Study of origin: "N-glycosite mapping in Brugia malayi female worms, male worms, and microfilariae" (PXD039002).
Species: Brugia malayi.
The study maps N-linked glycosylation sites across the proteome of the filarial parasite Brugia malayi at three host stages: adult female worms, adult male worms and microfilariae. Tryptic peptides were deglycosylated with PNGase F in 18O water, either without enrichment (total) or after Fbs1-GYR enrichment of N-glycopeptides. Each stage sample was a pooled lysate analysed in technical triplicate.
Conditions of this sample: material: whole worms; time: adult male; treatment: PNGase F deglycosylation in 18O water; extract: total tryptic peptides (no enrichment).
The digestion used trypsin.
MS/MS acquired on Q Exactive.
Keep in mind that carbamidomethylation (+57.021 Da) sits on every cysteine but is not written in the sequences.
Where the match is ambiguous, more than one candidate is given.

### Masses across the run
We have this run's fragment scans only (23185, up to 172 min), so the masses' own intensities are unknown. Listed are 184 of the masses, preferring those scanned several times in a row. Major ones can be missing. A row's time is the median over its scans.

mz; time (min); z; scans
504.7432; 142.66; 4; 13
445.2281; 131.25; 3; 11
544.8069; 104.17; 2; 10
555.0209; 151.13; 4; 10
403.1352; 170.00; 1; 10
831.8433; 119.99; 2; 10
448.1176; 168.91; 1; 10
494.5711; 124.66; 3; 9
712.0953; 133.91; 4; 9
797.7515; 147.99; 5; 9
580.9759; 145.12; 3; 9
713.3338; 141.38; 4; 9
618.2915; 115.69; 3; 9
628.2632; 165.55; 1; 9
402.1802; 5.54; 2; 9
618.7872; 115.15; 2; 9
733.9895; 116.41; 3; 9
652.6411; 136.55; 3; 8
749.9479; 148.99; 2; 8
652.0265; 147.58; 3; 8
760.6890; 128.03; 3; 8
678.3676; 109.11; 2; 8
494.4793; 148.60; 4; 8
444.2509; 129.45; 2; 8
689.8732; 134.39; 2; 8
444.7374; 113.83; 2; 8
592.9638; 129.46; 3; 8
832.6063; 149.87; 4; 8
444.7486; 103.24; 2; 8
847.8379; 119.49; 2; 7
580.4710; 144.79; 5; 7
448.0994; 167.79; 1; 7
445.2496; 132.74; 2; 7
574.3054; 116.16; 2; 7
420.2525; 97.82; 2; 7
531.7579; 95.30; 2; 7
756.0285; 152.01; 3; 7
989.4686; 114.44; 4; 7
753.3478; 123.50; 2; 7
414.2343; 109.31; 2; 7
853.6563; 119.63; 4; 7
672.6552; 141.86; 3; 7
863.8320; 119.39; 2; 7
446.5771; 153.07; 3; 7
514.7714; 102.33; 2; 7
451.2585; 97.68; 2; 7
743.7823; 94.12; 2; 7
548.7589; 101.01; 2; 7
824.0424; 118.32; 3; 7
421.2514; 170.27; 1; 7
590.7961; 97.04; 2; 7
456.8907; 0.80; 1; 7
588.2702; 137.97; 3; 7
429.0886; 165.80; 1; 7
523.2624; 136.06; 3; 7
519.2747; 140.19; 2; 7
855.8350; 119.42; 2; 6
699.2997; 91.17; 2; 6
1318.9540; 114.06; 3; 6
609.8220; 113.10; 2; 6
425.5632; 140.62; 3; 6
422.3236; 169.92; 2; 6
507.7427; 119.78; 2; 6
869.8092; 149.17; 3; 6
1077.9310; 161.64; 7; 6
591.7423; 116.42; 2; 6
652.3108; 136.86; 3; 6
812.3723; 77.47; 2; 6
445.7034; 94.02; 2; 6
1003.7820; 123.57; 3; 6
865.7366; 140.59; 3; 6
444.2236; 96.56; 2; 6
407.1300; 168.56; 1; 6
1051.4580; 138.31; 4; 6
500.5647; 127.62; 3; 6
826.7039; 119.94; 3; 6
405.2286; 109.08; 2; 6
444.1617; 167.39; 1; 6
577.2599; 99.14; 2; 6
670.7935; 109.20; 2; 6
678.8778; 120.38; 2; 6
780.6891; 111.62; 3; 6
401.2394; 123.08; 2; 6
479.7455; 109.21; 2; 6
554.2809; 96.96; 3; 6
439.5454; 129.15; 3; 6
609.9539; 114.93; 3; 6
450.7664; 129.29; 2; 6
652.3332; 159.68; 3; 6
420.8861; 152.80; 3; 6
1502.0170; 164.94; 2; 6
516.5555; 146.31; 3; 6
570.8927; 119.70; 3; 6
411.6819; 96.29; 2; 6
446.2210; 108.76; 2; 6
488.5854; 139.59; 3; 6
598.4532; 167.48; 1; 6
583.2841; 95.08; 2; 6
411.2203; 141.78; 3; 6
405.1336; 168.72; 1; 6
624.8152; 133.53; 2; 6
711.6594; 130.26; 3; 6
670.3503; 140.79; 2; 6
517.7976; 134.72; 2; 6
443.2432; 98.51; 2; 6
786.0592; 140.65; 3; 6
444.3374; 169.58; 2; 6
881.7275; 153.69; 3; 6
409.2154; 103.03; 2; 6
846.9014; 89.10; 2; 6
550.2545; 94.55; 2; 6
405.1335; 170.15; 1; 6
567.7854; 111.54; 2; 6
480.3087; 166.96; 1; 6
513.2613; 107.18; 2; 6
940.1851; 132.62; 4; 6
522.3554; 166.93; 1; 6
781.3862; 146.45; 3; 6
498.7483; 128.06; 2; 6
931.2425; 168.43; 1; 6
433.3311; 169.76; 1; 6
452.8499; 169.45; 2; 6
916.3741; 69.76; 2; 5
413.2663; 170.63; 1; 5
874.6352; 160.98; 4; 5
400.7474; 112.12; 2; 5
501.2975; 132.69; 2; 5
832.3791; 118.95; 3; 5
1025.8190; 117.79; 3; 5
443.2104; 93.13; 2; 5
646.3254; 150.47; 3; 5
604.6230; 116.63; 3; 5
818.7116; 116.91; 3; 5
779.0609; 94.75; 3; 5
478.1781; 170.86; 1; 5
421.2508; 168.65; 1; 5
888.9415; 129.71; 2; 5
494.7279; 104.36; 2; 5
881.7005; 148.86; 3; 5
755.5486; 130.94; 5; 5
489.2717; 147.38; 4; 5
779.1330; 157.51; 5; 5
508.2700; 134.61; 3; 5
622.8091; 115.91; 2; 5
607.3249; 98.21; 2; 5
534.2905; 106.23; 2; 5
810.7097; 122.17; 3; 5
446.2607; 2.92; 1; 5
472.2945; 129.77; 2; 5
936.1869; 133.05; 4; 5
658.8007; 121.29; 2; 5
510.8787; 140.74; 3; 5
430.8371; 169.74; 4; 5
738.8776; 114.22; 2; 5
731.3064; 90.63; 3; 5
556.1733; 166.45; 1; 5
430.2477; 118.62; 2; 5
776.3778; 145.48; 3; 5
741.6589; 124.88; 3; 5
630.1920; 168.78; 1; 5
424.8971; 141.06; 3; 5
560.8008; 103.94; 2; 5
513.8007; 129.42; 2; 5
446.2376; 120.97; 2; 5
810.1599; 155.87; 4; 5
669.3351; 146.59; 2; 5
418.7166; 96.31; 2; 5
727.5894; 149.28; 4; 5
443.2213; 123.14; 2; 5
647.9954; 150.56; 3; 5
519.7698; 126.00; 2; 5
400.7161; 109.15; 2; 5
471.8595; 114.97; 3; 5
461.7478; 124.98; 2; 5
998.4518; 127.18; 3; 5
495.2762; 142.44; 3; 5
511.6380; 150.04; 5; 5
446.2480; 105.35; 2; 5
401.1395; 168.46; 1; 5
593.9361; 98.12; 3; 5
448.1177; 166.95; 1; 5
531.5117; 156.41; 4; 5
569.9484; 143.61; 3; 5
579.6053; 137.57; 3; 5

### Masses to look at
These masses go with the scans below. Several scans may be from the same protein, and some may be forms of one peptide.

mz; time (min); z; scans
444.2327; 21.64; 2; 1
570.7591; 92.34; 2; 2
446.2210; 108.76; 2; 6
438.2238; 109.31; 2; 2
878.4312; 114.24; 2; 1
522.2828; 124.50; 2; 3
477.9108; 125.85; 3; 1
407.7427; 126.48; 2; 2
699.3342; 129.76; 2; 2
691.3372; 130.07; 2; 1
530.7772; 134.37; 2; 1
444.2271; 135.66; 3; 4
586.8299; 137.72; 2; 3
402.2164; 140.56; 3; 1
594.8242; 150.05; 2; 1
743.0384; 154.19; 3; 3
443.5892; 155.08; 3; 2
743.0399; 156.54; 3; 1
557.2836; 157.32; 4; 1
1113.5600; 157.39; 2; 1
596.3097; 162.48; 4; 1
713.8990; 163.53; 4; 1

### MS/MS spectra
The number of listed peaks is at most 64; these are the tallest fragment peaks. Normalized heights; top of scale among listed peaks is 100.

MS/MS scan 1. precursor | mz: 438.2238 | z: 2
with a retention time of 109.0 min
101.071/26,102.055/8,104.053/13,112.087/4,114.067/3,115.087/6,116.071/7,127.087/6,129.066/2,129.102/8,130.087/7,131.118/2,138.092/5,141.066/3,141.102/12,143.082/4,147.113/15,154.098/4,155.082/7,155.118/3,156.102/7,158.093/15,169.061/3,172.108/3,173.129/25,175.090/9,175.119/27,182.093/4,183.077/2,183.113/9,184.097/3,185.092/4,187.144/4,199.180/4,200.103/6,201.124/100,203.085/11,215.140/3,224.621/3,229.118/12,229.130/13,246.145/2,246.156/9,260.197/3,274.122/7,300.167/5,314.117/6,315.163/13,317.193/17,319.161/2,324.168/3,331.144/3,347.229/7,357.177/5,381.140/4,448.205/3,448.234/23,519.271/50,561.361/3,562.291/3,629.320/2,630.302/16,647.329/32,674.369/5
Ion assignments:
mz,ion
201.124,a2
519.271,y5
647.329,y6
175.119,y1
101.071,Imm-Q
448.234,y4
317.193,y3
158.093,y1-NH3
229.130,y2-NH3
104.053,Imm-M
229.118,b2
203.085,int(AM)
175.090,int(AM-CO)
246.156,y2
274.122,int(AMA)
200.103,int(QA)
115.087,int(AA-CO)
357.177,b3
300.167,y3-NH3
143.082,int(AA)
112.087,Imm-R-NH3
324.168,y6++
224.621,y4++
172.108,int(QA-CO)
331.144,int(QAM)
Possible peptides:
  DLQAMAAR: 0.99
From: Bm3908 (Bm3908, A0A0H5SA23)

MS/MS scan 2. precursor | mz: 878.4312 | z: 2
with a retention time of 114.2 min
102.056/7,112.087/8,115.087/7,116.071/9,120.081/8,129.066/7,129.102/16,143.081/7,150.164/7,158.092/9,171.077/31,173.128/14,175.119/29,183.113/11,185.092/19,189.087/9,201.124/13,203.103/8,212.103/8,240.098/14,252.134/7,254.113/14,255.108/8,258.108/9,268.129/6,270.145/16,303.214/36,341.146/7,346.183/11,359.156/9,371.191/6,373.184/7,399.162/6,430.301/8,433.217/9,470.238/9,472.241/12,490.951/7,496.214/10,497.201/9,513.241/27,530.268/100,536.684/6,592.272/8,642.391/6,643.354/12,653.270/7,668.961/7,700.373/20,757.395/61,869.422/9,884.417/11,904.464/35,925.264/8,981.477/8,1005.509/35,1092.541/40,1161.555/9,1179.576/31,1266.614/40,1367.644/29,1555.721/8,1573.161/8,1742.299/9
Ion assignments:
mz,ion
530.268,y5
757.395,y8
1092.541,y11
1266.614,y13
904.464,y9
1005.509,y10
171.077,int(ST-H2O)
1179.576,y12
1367.644,y14
175.119,y1
513.241,y5-NH3
700.373,y7
185.092,int(PS)
270.145,b3-H2O
173.128,a2
201.124,b2
472.241,b5-H2O
643.354,y6
183.113,b2-H2O
346.183,y3
433.217,y4
189.087,int(ST)
869.422,p-H2O++
1161.555,y12-H2O
158.092,y1-NH3
1555.721,y16
203.103,int(TT)
120.081,Imm-F
112.087,Imm-R-NH3
371.191,b4-H2O
Possible peptides:
  ISSTTSSSTFGGLPSGNR: 0.99
From: Bm3908 (Bm3908, A0A0H5SA23)

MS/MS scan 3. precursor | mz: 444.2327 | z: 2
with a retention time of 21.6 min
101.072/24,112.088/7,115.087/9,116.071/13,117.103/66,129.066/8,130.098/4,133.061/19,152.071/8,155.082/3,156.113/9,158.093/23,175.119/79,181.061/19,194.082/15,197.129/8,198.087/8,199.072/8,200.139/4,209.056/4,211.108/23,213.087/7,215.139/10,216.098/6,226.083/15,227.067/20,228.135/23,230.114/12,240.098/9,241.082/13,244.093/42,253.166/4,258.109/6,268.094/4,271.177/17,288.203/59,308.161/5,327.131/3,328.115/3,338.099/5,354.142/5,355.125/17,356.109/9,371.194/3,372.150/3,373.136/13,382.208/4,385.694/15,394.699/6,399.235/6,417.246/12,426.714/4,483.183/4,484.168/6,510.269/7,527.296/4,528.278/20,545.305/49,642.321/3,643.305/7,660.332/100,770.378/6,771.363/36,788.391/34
Ion assignments:
mz,ion
660.332,y5
175.119,y1
288.203,y2
545.305,y4
244.093,int(QD)
771.363,y6-NH3
788.391,y6
101.072,Imm-Q
211.108,b2-NH3
158.093,y1-NH3
228.135,b2
528.278,y4-NH3
271.177,y2-NH3
355.125,int(DQE-H2O)
385.694,y6-H2O++
373.136,int(DQE)
417.246,y3
230.114,int(QE-CO)
240.098,int(QE-H2O)
112.088,Imm-R-NH3
643.305,y5-NH3
399.235,y3-H2O
258.109,int(QE)
394.699,y6++
770.378,y6-H2O
216.098,int(QD-CO)
200.139,a2
527.296,y4-H2O
372.150,int(QDQ)
642.321,y5-H2O
371.194,int(QEI)
Possible peptides:
  VQDQEIR: 0.99
From: Bm3908 (Bm3908, A0A0H5SA23)

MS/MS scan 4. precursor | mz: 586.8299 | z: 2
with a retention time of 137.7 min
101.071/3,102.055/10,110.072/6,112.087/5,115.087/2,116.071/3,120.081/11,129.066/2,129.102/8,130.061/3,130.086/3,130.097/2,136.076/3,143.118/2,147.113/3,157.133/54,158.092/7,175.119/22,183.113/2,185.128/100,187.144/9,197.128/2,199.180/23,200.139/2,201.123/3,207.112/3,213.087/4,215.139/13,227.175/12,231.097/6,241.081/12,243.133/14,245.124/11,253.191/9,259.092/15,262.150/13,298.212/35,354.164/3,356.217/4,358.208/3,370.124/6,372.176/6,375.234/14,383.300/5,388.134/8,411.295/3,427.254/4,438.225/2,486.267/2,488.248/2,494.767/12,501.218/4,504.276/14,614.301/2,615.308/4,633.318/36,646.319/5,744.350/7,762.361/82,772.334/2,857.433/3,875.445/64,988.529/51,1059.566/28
Ion assignments:
mz,ion
185.128,b2
762.361,y6
875.445,y7
157.133,a2
988.529,y8
633.318,y5
298.212,b3
1059.566,y9
199.180,int(LL-CO)
175.119,y1
259.092,int(EE)
504.276,y4
243.133,int(LE)
375.234,y3
215.139,int(LE-CO)
262.150,y2
227.175,int(LL)
241.081,int(EE-H2O)
494.767,y8++
245.124,y2-NH3
102.055,Imm-E
388.134,int(EEE)
158.092,y1-NH3
744.350,y6-H2O
372.176,int(LEE)
370.124,int(EEE-H2O)
231.097,int(EE-CO)
112.087,Imm-R-NH3
383.300,a4
615.308,y5-H2O
356.217,int(LLE)
501.218,int(LEEE)
427.254,int(ALLE)
857.433,y7-H2O
201.123,int(IS)
358.208,y3-NH3
354.164,int(LEE-H2O)
411.295,b4
183.113,int(IS-H2O)
486.267,y4-H2O
438.225,y7++
Possible peptides:
  IALLEEEISR: 0.99
From: Bm3908 (Bm3908, A0A0H5SA23)

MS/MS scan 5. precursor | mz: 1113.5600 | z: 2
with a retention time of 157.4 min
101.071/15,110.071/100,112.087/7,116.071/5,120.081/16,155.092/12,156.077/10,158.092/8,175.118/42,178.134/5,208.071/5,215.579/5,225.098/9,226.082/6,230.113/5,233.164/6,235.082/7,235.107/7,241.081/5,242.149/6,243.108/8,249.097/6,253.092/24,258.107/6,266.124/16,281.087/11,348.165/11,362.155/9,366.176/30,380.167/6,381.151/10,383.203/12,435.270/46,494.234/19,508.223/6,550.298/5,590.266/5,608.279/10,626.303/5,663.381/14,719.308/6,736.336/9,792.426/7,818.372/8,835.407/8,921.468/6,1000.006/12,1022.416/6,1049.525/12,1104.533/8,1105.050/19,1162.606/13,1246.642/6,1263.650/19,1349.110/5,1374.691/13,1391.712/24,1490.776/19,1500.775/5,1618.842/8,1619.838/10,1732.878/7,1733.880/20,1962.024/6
Ion assignments:
mz,ion
110.071,Imm-H
435.270,y3
175.118,y1
366.176,b3
1391.712,y11
253.092,int(DH)
494.234,b4
1105.050,p-NH3++
1263.650,y10
1490.776,y12
120.081,Imm-F
266.124,int(HQ)
101.071,Imm-Q
663.381,y5
1374.691,y11-NH3
1162.606,y9
1049.525,y8
348.165,b3-H2O
608.279,b5
1619.838,y13 isotope
381.151,int(DHQ)
225.098,int(DH-CO)
736.336,b6
835.407,b7
243.108,int(QN)
158.092,y1-NH3
818.372,b7-NH3
1618.842,y13
792.426,y6
1732.878,y14
112.087,Imm-R-NH3
258.107,int(QE)
508.223,int(HQNQ)
242.149,int(LQ)
380.167,int(HQN)
719.308,b6-NH3
1246.642,y10-NH3
921.468,y7
550.298,y4
590.266,b5-H2O
230.113,int(QT)
Possible peptides:
  IDHQNQVQTLQEEIDFIR: 0.99
From: Bm3908 (Bm3908, A0A0H5SA23)

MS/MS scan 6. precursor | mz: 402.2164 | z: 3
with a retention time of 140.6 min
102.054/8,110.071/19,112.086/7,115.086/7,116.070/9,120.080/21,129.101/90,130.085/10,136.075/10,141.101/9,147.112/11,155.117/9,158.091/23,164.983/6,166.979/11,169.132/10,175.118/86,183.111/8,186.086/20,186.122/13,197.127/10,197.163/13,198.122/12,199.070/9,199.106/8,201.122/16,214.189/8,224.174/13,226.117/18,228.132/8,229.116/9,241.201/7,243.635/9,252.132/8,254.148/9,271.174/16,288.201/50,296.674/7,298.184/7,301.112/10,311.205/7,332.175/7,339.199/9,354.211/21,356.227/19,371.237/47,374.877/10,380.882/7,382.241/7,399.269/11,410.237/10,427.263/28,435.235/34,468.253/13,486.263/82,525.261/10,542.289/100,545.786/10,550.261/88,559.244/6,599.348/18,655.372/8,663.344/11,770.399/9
Ion assignments:
mz,ion
542.289,b5
550.261,y4
175.118,y1
486.263,y4-CH4SO
288.201,y2
371.237,y3-CH4SO
435.235,y3
427.263,b4
158.091,y1-NH3
186.086,int(NA)
356.227,b3
599.348,y5-CH4SO
201.122,int(DL-CO)
271.174,y2-NH3
224.174,b2-H2O
399.269,a4
663.344,y5
301.112,int(NAD)
525.261,b5-NH3
410.237,b4-NH3
770.399,b7
229.116,int(DL)
339.199,b3-NH3
228.132,int(LN)
655.372,b6
214.189,a2
112.086,Imm-R-NH3
332.175,y5++
380.882,p-CH4SO+++
Possible peptides:
  KLNADLDM[+15.9949]LR: 0.99
From: Bm3908 (Bm3908, A0A0H5SA23)

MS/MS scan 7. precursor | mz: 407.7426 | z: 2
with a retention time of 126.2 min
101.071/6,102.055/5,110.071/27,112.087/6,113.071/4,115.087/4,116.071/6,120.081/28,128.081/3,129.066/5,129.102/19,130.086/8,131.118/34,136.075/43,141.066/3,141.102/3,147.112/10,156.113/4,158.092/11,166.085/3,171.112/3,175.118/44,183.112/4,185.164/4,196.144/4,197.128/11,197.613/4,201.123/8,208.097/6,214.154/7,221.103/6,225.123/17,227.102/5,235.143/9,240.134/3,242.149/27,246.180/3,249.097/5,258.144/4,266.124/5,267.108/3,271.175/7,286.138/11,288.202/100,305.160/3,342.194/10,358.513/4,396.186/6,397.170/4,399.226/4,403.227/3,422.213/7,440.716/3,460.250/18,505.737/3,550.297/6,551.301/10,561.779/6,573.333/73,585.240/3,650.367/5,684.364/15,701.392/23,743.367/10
Ion assignments:
mz,ion
288.202,y2
573.333,y5
175.118,y1
242.149,b2
701.392,y6
460.250,y4
225.123,b2-NH3
684.364,y6-NH3
158.092,y1-NH3
286.138,int(LGD)
342.194,y6-H2O++
271.175,y2-NH3
214.154,a2
112.087,Imm-R-NH3
101.071,Imm-Q
399.226,p-NH3++
171.112,int(LG)
403.227,y3
Possible peptides:
  IQLGDLR: 0.99
From: Bm3908 (Bm3908, A0A0H5SA23)

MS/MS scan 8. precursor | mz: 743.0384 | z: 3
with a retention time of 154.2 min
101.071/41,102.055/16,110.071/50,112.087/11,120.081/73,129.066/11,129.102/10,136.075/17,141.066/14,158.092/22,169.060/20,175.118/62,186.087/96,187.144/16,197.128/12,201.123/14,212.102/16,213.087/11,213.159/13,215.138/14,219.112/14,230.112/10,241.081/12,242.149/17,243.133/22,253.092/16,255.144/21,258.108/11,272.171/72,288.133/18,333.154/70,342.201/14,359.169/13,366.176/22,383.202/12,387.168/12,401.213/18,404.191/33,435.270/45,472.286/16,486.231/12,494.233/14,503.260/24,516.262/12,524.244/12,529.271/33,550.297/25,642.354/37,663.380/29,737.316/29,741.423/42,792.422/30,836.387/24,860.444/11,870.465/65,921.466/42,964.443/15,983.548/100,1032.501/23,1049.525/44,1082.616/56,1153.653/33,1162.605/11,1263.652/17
Compared with scan 5, this peptide measures about 0.99 Da heavier. Shared peaks include that scan's y3, y4, y5, y6, y7, y8, y9 and y10. Shifted by that mass: that scan's b6 to 737.316, b7 to 836.387.
Ion assignments:
mz,ion
120.081,Imm-F
175.118,y1
110.071,Imm-H
435.270,y3
1049.525,y8
921.466,y7
101.071,Imm-Q
792.422,y6
737.316,b6
663.380,y5
550.297,y4
836.387,b7
1032.501,y8-NH3
366.176,b3
158.092,y1-NH3
1263.652,y10
102.055,Imm-E
964.443,b8
494.233,b4
201.123,a2
524.244,b9-H2O++
516.262,y8-H2O++
1162.605,y9
112.087,Imm-R-NH3
Possible peptides:
  IDHQN[+0.9840]QVQTLQEEIDFIR: 0.85
  IDHQNQ[+0.9840]VQTLQEEIDFIR: 0.15
Localization is not certain.
From: Bm3908 (Bm3908, A0A0H5SA23)

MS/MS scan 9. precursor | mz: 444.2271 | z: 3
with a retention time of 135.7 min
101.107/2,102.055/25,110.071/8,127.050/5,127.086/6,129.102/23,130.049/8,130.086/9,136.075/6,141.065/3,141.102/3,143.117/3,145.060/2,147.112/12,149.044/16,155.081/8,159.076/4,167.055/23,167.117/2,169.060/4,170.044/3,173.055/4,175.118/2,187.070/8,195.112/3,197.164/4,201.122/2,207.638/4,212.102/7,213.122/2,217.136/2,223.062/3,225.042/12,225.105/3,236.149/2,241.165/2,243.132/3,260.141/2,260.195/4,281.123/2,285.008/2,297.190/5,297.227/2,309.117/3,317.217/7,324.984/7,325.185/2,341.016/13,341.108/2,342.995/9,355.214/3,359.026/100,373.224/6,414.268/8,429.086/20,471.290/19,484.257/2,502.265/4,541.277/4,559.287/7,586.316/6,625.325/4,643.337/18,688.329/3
Ion assignments:
mz,ion
102.055,Imm-E
129.102,y1-H2O
471.290,y5
643.337,y7
147.112,y1
130.086,y1-NH3
414.268,y4
212.102,int(GPG)
317.217,y3
559.287,b5
373.224,b3
586.316,y6
502.265,b4
207.638,y4++
625.325,y7-H2O
260.195,y2
541.277,b5-H2O
688.329,b6
355.214,b3-H2O
325.185,int(GPGL)
484.257,b4-H2O
260.141,b2
236.149,y5++
101.107,a1
Possible peptides:
  KMLEGEGDGPGLK: 0.99
From: Bm3908 (Bm3908, A0A0H5SA23)

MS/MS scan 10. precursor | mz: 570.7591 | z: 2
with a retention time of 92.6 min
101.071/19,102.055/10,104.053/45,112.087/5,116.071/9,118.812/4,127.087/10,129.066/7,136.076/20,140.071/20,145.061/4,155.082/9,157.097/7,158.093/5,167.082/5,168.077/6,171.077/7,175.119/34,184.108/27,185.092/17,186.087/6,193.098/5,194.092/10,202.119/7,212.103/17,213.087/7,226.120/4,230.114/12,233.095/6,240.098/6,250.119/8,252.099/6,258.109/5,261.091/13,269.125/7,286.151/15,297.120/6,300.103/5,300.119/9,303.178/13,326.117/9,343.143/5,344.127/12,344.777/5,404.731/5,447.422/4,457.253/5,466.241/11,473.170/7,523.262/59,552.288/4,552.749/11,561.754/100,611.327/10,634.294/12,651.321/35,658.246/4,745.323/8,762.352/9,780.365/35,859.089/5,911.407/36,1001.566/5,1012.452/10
Ion assignments:
mz,ion
561.754,p-H2O++
523.262,y4
104.053,Imm-M
911.407,y7
651.321,y5
780.365,y6
175.119,y1
136.076,Imm-Y
101.071,a1
212.103,b2-H2O
286.151,y2-NH3
303.178,y2
261.091,int(ME)
634.294,y5-NH3
230.114,b2
344.127,b3-NH3
466.241,y3
102.055,Imm-E
1012.452,y8
762.352,y6-H2O
202.119,a2
213.087,b2-NH3
473.170,b4-NH3
240.098,int(EQ-H2O)
233.095,int(TM)
186.087,int(QG)
158.093,y1-NH3
258.109,int(EQ)
343.143,b3-H2O
112.087,Imm-R-NH3
658.246,b6-NH3
Possible peptides:
  QTMEQGYQR: 0.99
From: Bm3908 (Bm3908, A0A0H5SA23)

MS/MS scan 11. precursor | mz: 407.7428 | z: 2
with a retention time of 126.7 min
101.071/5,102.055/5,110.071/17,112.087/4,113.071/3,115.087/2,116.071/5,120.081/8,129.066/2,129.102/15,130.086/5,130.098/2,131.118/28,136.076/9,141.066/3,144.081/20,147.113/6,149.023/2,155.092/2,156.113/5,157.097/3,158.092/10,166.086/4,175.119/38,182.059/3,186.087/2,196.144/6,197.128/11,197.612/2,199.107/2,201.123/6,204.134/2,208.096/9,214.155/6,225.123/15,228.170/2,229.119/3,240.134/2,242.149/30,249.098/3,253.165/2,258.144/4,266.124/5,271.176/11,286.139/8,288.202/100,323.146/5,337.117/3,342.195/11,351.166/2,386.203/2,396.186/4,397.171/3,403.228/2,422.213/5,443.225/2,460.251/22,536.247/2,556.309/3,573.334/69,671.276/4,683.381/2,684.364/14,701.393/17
Same precursor as scan 7. The peaks in common include that scan's b2, y1, y2, y3, y4, y5 and y6.
Ion assignments:
mz,ion
288.202,y2
573.334,y5
175.119,y1
242.149,b2
460.251,y4
701.393,y6
225.123,b2-NH3
684.364,y6-NH3
342.195,y6-H2O++
271.176,y2-NH3
158.092,y1-NH3
286.139,int(LGD)
201.123,int(DL-CO)
214.155,a2
101.071,Imm-Q
112.087,Imm-R-NH3
229.119,int(DL)
556.309,y5-NH3
683.381,y6-H2O
443.225,y4-NH3
403.228,y3
386.203,y3-NH3
Possible peptides:
  IQLGDLR: 0.99
From: Bm3908 (Bm3908, A0A0H5SA23)

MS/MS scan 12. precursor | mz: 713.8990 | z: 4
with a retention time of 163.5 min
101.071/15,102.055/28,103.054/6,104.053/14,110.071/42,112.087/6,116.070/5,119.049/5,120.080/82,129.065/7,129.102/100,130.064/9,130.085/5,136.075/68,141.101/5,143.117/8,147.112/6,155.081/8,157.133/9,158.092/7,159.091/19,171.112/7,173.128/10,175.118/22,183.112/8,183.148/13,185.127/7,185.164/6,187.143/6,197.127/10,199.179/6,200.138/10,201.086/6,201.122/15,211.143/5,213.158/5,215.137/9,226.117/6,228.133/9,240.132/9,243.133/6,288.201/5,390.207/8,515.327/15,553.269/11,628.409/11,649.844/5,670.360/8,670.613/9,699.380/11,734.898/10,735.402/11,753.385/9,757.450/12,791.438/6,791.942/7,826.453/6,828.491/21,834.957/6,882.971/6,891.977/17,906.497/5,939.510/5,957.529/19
Ion assignments:
mz,ion
102.055,Imm-E
175.118,y1
828.491,y7
957.529,y8
891.977,b16++
201.122,b2
515.327,y4
757.450,y6
735.402,b13++ isotope
699.380,b12++
628.409,y5
734.898,b13++
173.128,a2
183.112,b2-H2O
791.942,b14++ isotope
158.092,y1-NH3
791.438,b14++
834.957,b15++
882.971,b16-H2O++
112.087,Imm-R-NH3
939.510,y8-H2O
649.844,b11++
288.201,y2
Possible peptides:
  LSDRDKIDELLVALSNIEAEINLLR: 0.99
From: Bm3908 (Bm3908, A0A0H5SA23)

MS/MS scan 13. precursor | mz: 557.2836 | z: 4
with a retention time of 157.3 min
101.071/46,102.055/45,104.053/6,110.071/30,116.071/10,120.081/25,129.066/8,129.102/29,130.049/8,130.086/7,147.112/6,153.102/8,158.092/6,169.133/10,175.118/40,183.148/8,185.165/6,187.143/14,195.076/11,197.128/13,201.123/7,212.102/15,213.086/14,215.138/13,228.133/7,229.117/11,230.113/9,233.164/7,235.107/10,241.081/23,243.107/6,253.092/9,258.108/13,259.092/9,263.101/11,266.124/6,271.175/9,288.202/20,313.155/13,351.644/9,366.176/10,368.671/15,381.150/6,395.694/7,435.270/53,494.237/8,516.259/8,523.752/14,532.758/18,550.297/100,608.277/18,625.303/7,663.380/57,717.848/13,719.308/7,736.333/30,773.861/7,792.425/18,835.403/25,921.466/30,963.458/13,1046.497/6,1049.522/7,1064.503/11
Same neutral mass as scan 5, at another charge and at about the same time. The peaks in common include scan 5's b7, y1, y3, y4, y5, y6, y7 and y8.
Ion assignments:
mz,ion
550.297,y4
663.380,y5
435.270,y3
101.071,Imm-Q
102.055,Imm-E
175.118,y1
110.071,Imm-H
921.466,y7
736.333,b6
120.081,Imm-F
835.403,b7
241.081,int(EE-H2O)
288.202,y2
532.758,b9++
608.277,b5
792.425,y6
368.671,b6++
212.102,int(QT-H2O)
187.143,int(TL-CO)
523.752,b9-H2O++
197.128,int(TL-H2O)
963.458,b8
717.848,b12++
258.108,int(QE)
215.138,int(TL)
263.101,int(DF)
229.117,b2
1064.503,b9
235.107,int(DF-CO)
366.176,b3
253.092,int(DH)
230.113,int(QT)
271.175,y2-NH3
259.092,int(EE)
516.259,y8-H2O++
494.237,b4
1049.522,y8
719.308,b6-NH3
773.861,b13-NH3++
228.133,int(QV)
201.123,a2
266.124,int(HQ)
1046.497,b9-H2O
158.092,y1-NH3
243.107,int(QN)
381.150,int(DHQ)
Possible peptides:
  IDHQNQVQTLQEEIDFIR: 0.99
From: Bm3908 (Bm3908, A0A0H5SA23)

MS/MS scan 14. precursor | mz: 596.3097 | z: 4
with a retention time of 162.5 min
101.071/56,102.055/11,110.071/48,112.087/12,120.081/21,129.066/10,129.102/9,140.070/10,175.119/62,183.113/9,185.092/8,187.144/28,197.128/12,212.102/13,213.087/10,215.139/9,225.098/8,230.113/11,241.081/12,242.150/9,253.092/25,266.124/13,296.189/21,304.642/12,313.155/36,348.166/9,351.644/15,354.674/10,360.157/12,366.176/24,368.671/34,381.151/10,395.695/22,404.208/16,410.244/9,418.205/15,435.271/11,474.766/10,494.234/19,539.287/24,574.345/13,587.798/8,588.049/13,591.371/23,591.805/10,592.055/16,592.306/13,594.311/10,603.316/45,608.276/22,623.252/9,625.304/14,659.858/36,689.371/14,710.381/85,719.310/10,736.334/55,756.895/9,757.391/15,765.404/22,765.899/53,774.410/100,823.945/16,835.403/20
Compared with scan 5, this peptide measures about 156.10 Da heavier. Shared peaks include scan 5's b3, b4, b5, b6, b7 and y1. Moved by the same mass: scan 5's y3 to 591.371 (y4 here).
Ion assignments:
mz,ion
774.410,y12++
710.381,y11++
175.119,y1
101.071,Imm-Q
736.334,b6
765.899,y12-NH3++
110.071,Imm-H
603.316,y9++
659.858,y10++
368.671,b6++
187.144,int(TL-CO)
253.092,int(DH)
539.287,y8++
366.176,b3
591.371,y4
765.404,y12-H2O++
608.276,b5
120.081,Imm-F
296.189,y4++
835.403,b7
494.234,b4
592.055,p-NH3++++
823.945,y13++
418.205,b7++
689.371,y5-NH3
212.102,int(QT-H2O)
266.124,int(HQ)
592.306,p-NH3++++ isotope
574.345,y4-NH3
197.128,int(TL-H2O)
360.157,b6-NH3++
112.087,Imm-R-NH3
304.642,b5++
102.055,Imm-E
230.113,int(QT)
594.311,y9-H2O++
719.310,b6-NH3
474.766,y7++
381.151,int(DHQ)
591.805,p-H2O++++
410.244,y6++
215.139,int(TL)
242.150,int(LQ)
348.166,b3-H2O
225.098,int(DH-CO)
Possible peptides:
  IDHQNQVQTLQEEIDFIRR: 0.99
From: Bm3908 (Bm3908, A0A0H5SA23)

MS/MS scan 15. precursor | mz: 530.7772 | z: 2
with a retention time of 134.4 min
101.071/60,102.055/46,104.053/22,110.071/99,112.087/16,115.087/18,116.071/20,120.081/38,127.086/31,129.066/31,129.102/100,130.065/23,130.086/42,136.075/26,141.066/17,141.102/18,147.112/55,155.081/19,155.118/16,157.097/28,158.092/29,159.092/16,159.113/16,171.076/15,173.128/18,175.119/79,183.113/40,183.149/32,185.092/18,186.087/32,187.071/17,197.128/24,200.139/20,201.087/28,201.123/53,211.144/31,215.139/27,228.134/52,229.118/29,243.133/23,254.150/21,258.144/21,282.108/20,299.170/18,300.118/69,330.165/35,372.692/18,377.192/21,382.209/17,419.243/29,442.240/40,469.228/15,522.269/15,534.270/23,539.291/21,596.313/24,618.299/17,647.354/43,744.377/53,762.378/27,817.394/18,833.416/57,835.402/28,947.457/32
Ion assignments:
mz,ion
175.119,y1
833.416,y7
744.377,y6-H2O
228.134,b2
647.354,y5
947.457,y8
158.092,y1-NH3
419.243,y3
762.378,y6
534.270,y4
104.053,Imm-M
200.139,a2
299.170,b3
372.692,y6-H2O++
112.087,Imm-R-NH3
Possible peptides:
  LNADLDMLR: 0.99
From: Bm3908 (Bm3908, A0A0H5SA23)

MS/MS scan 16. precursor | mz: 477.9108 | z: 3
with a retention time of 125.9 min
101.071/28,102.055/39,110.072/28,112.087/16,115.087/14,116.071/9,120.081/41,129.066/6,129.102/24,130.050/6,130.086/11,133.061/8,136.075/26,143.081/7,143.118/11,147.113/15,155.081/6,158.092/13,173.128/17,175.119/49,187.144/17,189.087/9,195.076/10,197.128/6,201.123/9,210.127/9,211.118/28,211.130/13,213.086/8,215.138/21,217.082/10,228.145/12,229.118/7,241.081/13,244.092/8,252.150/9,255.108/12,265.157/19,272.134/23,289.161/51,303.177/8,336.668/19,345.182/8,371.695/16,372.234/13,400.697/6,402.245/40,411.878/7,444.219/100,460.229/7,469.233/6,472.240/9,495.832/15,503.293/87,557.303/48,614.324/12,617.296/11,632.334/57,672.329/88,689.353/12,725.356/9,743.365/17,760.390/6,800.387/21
Ion assignments:
mz,ion
444.219,b4
672.329,b6
503.293,y4
632.334,y5
289.161,y2
175.119,y1
557.303,b5
402.245,y3
102.055,Imm-E
211.118,b2-NH3
101.071,Imm-Q
272.134,y2-NH3
215.138,int(TL)
800.387,b7
336.668,b6++
187.144,int(TL-CO)
743.365,y6-NH3
112.087,Imm-R-NH3
371.695,y6-H2O++
158.092,y1-NH3
614.324,y5-H2O
228.145,b2
217.082,int(TD)
252.150,y4++
472.240,int(QETL)
201.123,int(DL-CO)
189.087,int(TD-CO)
244.092,int(DQ)
229.118,int(DL)
197.128,int(TL-H2O)
760.390,y6
400.697,b7++
Possible peptides:
  ARTDLDQETLNR: 0.99
From: Bm3908 (Bm3908, A0A0H5SA23)

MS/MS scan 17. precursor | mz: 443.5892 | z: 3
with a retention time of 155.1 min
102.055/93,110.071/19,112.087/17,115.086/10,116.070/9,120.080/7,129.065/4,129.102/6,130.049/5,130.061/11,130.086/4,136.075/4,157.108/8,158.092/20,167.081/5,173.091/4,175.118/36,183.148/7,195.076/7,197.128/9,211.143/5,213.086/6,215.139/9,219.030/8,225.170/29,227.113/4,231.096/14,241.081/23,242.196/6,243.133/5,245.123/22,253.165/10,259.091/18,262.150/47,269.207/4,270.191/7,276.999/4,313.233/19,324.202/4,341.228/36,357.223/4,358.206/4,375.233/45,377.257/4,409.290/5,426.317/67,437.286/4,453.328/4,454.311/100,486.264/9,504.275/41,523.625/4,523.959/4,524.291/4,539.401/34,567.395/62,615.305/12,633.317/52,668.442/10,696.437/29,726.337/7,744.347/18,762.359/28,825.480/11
Against scan 4, the neutral mass is about 156.10 Da heavier. Shared peaks include scan 4's y1, y2, y3, y4, y5 and y6. Moved by the same mass: that scan's b2 to 341.228 (b3 here), b3 to 454.311 (b4 here), b4 to 567.395 (b5 here).
Ion assignments:
mz,ion
454.311,b4
102.055,Imm-E
426.317,a4
567.395,b5
633.317,y5
262.150,y2
375.233,y3
504.275,y4
175.118,y1
341.228,b3
539.401,a5
696.437,b6
762.359,y6
241.081,int(EE-H2O)
245.123,y2-NH3
158.092,y1-NH3
313.233,a3
259.091,int(EE)
744.347,y6-H2O
112.087,Imm-R-NH3
231.096,int(EE-CO)
615.305,y5-H2O
825.480,b7
668.442,a6
253.165,b2-NH3
215.139,int(LE-CO)
486.264,y4-H2O
157.108,y1-H2O
270.191,b2
242.196,a2
243.133,int(LE)
324.202,b3-NH3
437.286,b4-NH3
357.223,y3-H2O
358.206,y3-NH3
Possible peptides:
  RIALLEEEISR: 0.99
From: Bm3908 (Bm3908, A0A0H5SA23)

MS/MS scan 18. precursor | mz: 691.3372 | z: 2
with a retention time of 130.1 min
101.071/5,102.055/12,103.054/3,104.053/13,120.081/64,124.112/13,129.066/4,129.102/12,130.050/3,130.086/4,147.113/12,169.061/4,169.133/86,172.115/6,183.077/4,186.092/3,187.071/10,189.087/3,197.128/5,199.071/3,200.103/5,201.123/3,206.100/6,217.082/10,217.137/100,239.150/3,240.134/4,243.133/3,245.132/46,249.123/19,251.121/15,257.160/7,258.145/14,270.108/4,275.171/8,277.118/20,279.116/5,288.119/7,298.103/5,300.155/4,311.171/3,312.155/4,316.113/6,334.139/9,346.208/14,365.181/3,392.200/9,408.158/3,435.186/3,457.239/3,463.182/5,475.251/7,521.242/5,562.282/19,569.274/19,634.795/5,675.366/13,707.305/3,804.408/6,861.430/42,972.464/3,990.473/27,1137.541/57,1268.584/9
Ion assignments:
mz,ion
217.137,a2
120.081,Imm-F
1137.541,y10
245.132,b2
861.430,y8
990.473,y9
277.118,int(FE)
569.274,y10++
562.282,y5
249.123,int(FE-CO)
251.121,int(MF-CO)
346.208,y3
258.145,y2-NH3
104.053,Imm-M
675.366,y6
147.113,y1
129.102,y1-H2O
102.055,Imm-E
217.082,int(SE)
187.071,int(EG)
334.139,int(FEG)
392.200,b3
1268.584,y11
275.171,y2
475.251,y4
257.160,y2-H2O
288.119,int(SEA)
316.113,int(EGE)
804.408,y7
279.116,int(MF)
200.103,int(AQ)
298.103,int(EGE-H2O)
463.182,int(FEGE)
101.071,Imm-Q
521.242,b4
634.795,y11++
300.155,int(GEL)
130.086,y1-NH3
169.061,int(EG-H2O)
270.108,int(SEA-H2O)
243.133,int(EL)
408.158,int(MFE)
199.071,int(SE-H2O)
201.123,int(LS)
972.464,y9-H2O
457.239,y4-H2O
189.087,int(SE-CO)
707.305,b6
Possible peptides:
  IMFEGELSEAQK: 0.99
From: Bm3908 (Bm3908, A0A0H5SA23)

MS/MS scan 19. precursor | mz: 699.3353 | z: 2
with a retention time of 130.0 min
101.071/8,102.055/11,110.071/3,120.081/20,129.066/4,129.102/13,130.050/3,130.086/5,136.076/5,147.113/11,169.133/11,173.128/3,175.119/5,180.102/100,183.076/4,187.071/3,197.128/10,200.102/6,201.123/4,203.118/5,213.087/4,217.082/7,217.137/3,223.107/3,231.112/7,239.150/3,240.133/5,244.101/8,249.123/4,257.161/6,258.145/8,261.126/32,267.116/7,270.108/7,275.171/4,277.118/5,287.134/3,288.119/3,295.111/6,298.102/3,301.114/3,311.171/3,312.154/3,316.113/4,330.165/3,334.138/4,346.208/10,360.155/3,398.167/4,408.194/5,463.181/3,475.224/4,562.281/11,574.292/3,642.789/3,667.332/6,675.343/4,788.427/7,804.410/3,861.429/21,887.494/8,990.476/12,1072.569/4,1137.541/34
Relative to scan 18, this peptide measures about 16.00 Da heavier. Recurring here: scan 18's y1, y2, y3, y5, y7, y8, y9 and y10. Shifted by that mass, divided by the ion's charge: scan 18's b2 to 261.126, b3 to 408.194, y11++ to 642.789.
Ion assignments:
mz,ion
1137.541,y10
261.126,b2
861.429,y8
120.081,Imm-F
129.102,y1-H2O
990.476,y9
102.055,Imm-E
562.281,y5
147.113,y1
346.208,y3
197.128,b2-CH4SO
258.145,y2-NH3
101.071,Imm-Q
270.108,int(SEA-H2O)
667.332,p-CH4SO++
257.161,y2-H2O
408.194,b3
130.086,y1-NH3
275.171,y2
334.138,int(FEG)
316.113,int(EGE)
288.119,int(SEA)
804.410,y7
463.181,int(FEGE)
312.154,int(ELS-H2O)
642.789,y11++
330.165,int(ELS)
298.102,int(EGE-H2O)
Possible peptides:
  IM[+15.9949]FEGELSEAQK: 0.99
From: Bm3908 (Bm3908, A0A0H5SA23)

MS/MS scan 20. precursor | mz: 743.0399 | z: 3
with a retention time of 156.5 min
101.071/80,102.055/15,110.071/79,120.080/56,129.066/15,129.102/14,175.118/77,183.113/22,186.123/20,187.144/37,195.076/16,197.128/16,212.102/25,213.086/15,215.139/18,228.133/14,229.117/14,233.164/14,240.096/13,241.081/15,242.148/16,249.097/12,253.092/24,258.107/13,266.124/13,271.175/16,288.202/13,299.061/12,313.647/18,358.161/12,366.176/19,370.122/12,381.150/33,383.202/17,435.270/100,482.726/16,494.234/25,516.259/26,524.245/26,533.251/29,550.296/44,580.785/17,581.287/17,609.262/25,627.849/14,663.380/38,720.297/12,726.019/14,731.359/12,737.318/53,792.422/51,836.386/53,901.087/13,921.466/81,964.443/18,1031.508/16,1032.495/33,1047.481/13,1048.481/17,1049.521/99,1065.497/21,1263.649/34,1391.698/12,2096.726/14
Same precursor as scan 8, but 2 min later. The peaks in common include scan 8's y1, y3, y4, y5, y6, y7, y8 and y10.
Ion assignments:
mz,ion
435.270,y3
1049.521,y8
921.466,y7
101.071,Imm-Q
110.071,Imm-H
175.118,y1
120.080,Imm-F
836.386,b7
737.318,b6
792.422,y6
550.296,y4
663.380,y5
187.144,int(TL-CO)
1263.649,y10
381.150,int(DHQ)
1032.495,y8-NH3
533.251,b9++
524.245,b9-H2O++
516.259,y8-H2O++
494.234,b4
609.262,b5
253.092,int(DH)
1065.497,b9
366.176,b3
215.139,int(TL)
964.443,b8
581.287,b10-H2O++ isotope
580.785,b10-H2O++
271.175,y2-NH3
1031.508,y8-H2O
197.128,int(TL-H2O)
482.726,b8++
242.148,int(LQ)
102.055,Imm-E
229.117,b2
228.133,int(QV)
266.124,int(HQ)
288.202,y2
258.107,int(QE)
1047.481,b9-H2O
240.096,int(QE-H2O)
358.161,int(EID)
720.297,b6-NH3
Possible peptides:
  IDHQN[+0.9840]QVQTLQEEIDFIR: 0.98
From: Bm3908 (Bm3908, A0A0H5SA23)

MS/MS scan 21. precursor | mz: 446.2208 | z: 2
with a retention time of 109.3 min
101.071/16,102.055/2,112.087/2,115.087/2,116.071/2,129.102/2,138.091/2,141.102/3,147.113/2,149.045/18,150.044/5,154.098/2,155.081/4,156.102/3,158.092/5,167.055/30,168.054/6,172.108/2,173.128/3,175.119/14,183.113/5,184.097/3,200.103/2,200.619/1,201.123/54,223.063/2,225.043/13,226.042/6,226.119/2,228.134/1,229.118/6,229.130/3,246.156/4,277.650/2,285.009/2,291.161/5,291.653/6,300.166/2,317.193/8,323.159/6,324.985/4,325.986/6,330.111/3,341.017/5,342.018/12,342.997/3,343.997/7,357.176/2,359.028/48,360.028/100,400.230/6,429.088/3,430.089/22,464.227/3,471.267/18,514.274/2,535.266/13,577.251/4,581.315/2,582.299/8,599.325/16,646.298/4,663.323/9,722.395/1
Relative to scan 1, this peptide measures about 15.99 Da heavier. The peaks in common include scan 1's b2, b3, y1, y2 and y3. Shifted by that mass: that scan's y4 to 464.227, y5 to 535.266, y6 to 663.323.
Ion assignments:
mz,ion
201.123,a2
471.267,y5-CH4SO
101.071,Imm-Q
599.325,y6-CH4SO
175.119,y1
535.266,y5
663.323,y6
317.193,y3
229.118,b2
400.230,y4-CH4SO
158.092,y1-NH3
246.156,y2
229.130,y2-NH3
464.227,y4
112.087,Imm-R-NH3
300.166,y3-NH3
357.176,b3
Possible peptides:
  DLQAM[+15.9949]AAR: 0.99
From: Bm3908 (Bm3908, A0A0H5SA23)

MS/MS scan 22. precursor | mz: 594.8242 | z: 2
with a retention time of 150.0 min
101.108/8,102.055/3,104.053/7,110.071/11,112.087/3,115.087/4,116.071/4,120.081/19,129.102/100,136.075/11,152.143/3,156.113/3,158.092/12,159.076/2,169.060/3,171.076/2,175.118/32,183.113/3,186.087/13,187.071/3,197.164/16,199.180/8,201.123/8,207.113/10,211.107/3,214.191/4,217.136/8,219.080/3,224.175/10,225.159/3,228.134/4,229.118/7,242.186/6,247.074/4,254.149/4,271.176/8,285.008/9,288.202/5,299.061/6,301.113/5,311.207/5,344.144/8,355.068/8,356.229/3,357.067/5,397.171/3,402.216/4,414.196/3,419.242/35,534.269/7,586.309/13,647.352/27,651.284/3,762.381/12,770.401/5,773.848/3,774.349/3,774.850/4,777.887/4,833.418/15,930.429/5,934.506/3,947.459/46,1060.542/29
Against scan 6, this peptide measures about 15.99 Da lighter. Shared peaks include that scan's b3, b7, y1 and y2. Moved by the same mass: scan 6's y3 to 419.242, y4 to 534.269, y5 to 647.352.
Ion assignments:
mz,ion
947.459,y8
419.242,y3
175.118,y1
1060.542,y9
647.352,y5
833.418,y7
586.309,p-NH3++
186.087,int(NA)
762.381,y6
158.092,y1-NH3
224.175,b2-H2O
271.176,y2-NH3
201.123,int(DL-CO)
344.144,int(DLD)
101.108,a1
534.269,y4
104.053,Imm-M
229.118,int(DL)
242.186,b2
930.429,y8-NH3
301.113,int(NAD)
770.401,b7
288.202,y2
247.074,int(DM)
214.191,a2
228.134,int(LN)
402.216,y3-NH3
225.159,b2-NH3
219.080,int(DM-CO)
414.196,int(LNAD)
112.087,Imm-R-NH3
187.071,int(AD)
356.229,b3
159.076,int(AD-CO)
Possible peptides:
  KLNADLDMLR: 0.99
From: Bm3908 (Bm3908, A0A0H5SA23)

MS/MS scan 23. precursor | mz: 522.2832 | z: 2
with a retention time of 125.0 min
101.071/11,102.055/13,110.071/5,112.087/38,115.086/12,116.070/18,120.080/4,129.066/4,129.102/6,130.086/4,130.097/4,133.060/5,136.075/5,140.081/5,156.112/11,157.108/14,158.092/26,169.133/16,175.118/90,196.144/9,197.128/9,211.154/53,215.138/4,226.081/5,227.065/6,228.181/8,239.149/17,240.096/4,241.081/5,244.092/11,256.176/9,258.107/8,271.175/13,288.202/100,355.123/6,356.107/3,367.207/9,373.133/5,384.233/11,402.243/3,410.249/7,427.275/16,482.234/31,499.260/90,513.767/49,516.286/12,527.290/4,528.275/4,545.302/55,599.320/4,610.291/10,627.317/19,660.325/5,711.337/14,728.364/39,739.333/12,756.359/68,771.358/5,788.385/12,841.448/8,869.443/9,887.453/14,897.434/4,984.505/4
Against scan 3, the neutral mass is about 156.10 Da heavier. The peaks in common include that scan's y1, y2, y4, y5 and y6. Moved by the same mass: scan 3's b2 to 384.233 (b3 here).
Ion assignments:
mz,ion
288.202,y2
499.260,b4
175.118,y1
756.359,b6
545.302,y4
513.767,p-NH3++
728.364,a6
112.087,Imm-R-NH3
482.234,b4-NH3
158.092,y1-NH3
627.317,b5
239.149,b2-NH3
157.108,y1-H2O
887.453,y7
102.055,Imm-E
271.175,y2-NH3
739.333,b6-NH3
788.385,y6
244.092,int(QD)
384.233,b3
101.071,Imm-Q
610.291,b5-NH3
869.443,b7
367.207,b3-NH3
256.176,b2
841.448,a7
228.181,a2
258.107,int(QE)
355.123,int(DQE-H2O)
660.325,y5
373.133,int(DQE)
771.358,y6-NH3
599.320,a5
240.096,int(QE-H2O)
527.290,y4-H2O
528.275,y4-NH3
Possible peptides:
  RVQDQEIR: 0.99
From: Bm3908 (Bm3908, A0A0H5SA23)

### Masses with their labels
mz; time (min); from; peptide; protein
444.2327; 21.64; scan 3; VQDQEIR; Bm3908 (A0A0H5SA23)
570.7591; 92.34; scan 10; QTMEQGYQR; Bm3908 (A0A0H5SA23)
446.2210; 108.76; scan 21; DLQAM[+15.9949]AAR; Bm3908 (A0A0H5SA23)
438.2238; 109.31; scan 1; DLQAMAAR; Bm3908 (A0A0H5SA23)
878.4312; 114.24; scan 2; ISSTTSSSTFGGLPSGNR; Bm3908 (A0A0H5SA23)
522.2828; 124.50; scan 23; RVQDQEIR; Bm3908 (A0A0H5SA23)
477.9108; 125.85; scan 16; ARTDLDQETLNR; Bm3908 (A0A0H5SA23)
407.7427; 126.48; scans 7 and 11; IQLGDLR; Bm3908 (A0A0H5SA23)
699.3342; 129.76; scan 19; IM[+15.9949]FEGELSEAQK; Bm3908 (A0A0H5SA23)
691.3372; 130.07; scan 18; IMFEGELSEAQK; Bm3908 (A0A0H5SA23)
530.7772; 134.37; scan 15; LNADLDMLR; Bm3908 (A0A0H5SA23)
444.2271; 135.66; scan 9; KMLEGEGDGPGLK; Bm3908 (A0A0H5SA23)
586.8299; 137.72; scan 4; IALLEEEISR; Bm3908 (A0A0H5SA23)
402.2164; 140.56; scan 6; KLNADLDM[+15.9949]LR; Bm3908 (A0A0H5SA23)
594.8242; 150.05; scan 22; KLNADLDMLR; Bm3908 (A0A0H5SA23)
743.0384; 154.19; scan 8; IDHQN[+0.9840]QVQTLQEEIDFIR (site uncertain); Bm3908 (A0A0H5SA23)
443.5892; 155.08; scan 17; RIALLEEEISR; Bm3908 (A0A0H5SA23)
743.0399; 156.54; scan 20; IDHQN[+0.9840]QVQTLQEEIDFIR; Bm3908 (A0A0H5SA23)
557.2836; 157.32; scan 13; IDHQNQVQTLQEEIDFIR; Bm3908 (A0A0H5SA23)
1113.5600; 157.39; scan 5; IDHQNQVQTLQEEIDFIR; Bm3908 (A0A0H5SA23)
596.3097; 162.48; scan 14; IDHQNQVQTLQEEIDFIRR; Bm3908 (A0A0H5SA23)
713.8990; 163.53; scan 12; LSDRDKIDELLVALSNIEAEINLLR; Bm3908 (A0A0H5SA23)

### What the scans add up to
- Scans 1, 2, 3, 4, 5, 6, 7, 8, 9, 10, 11, 12, 13, 14, 15, 16, 17, 18, 19, 20, 21, 22 and 23: 16 peptides of Bm3908 (Bm3908, A0A0H5SA23). These scans cover residues 17-34, 96-105, 117-128, 161-185, 187-197, 212-257, 311-319, 327-333 and 408-420 of its 573 residues.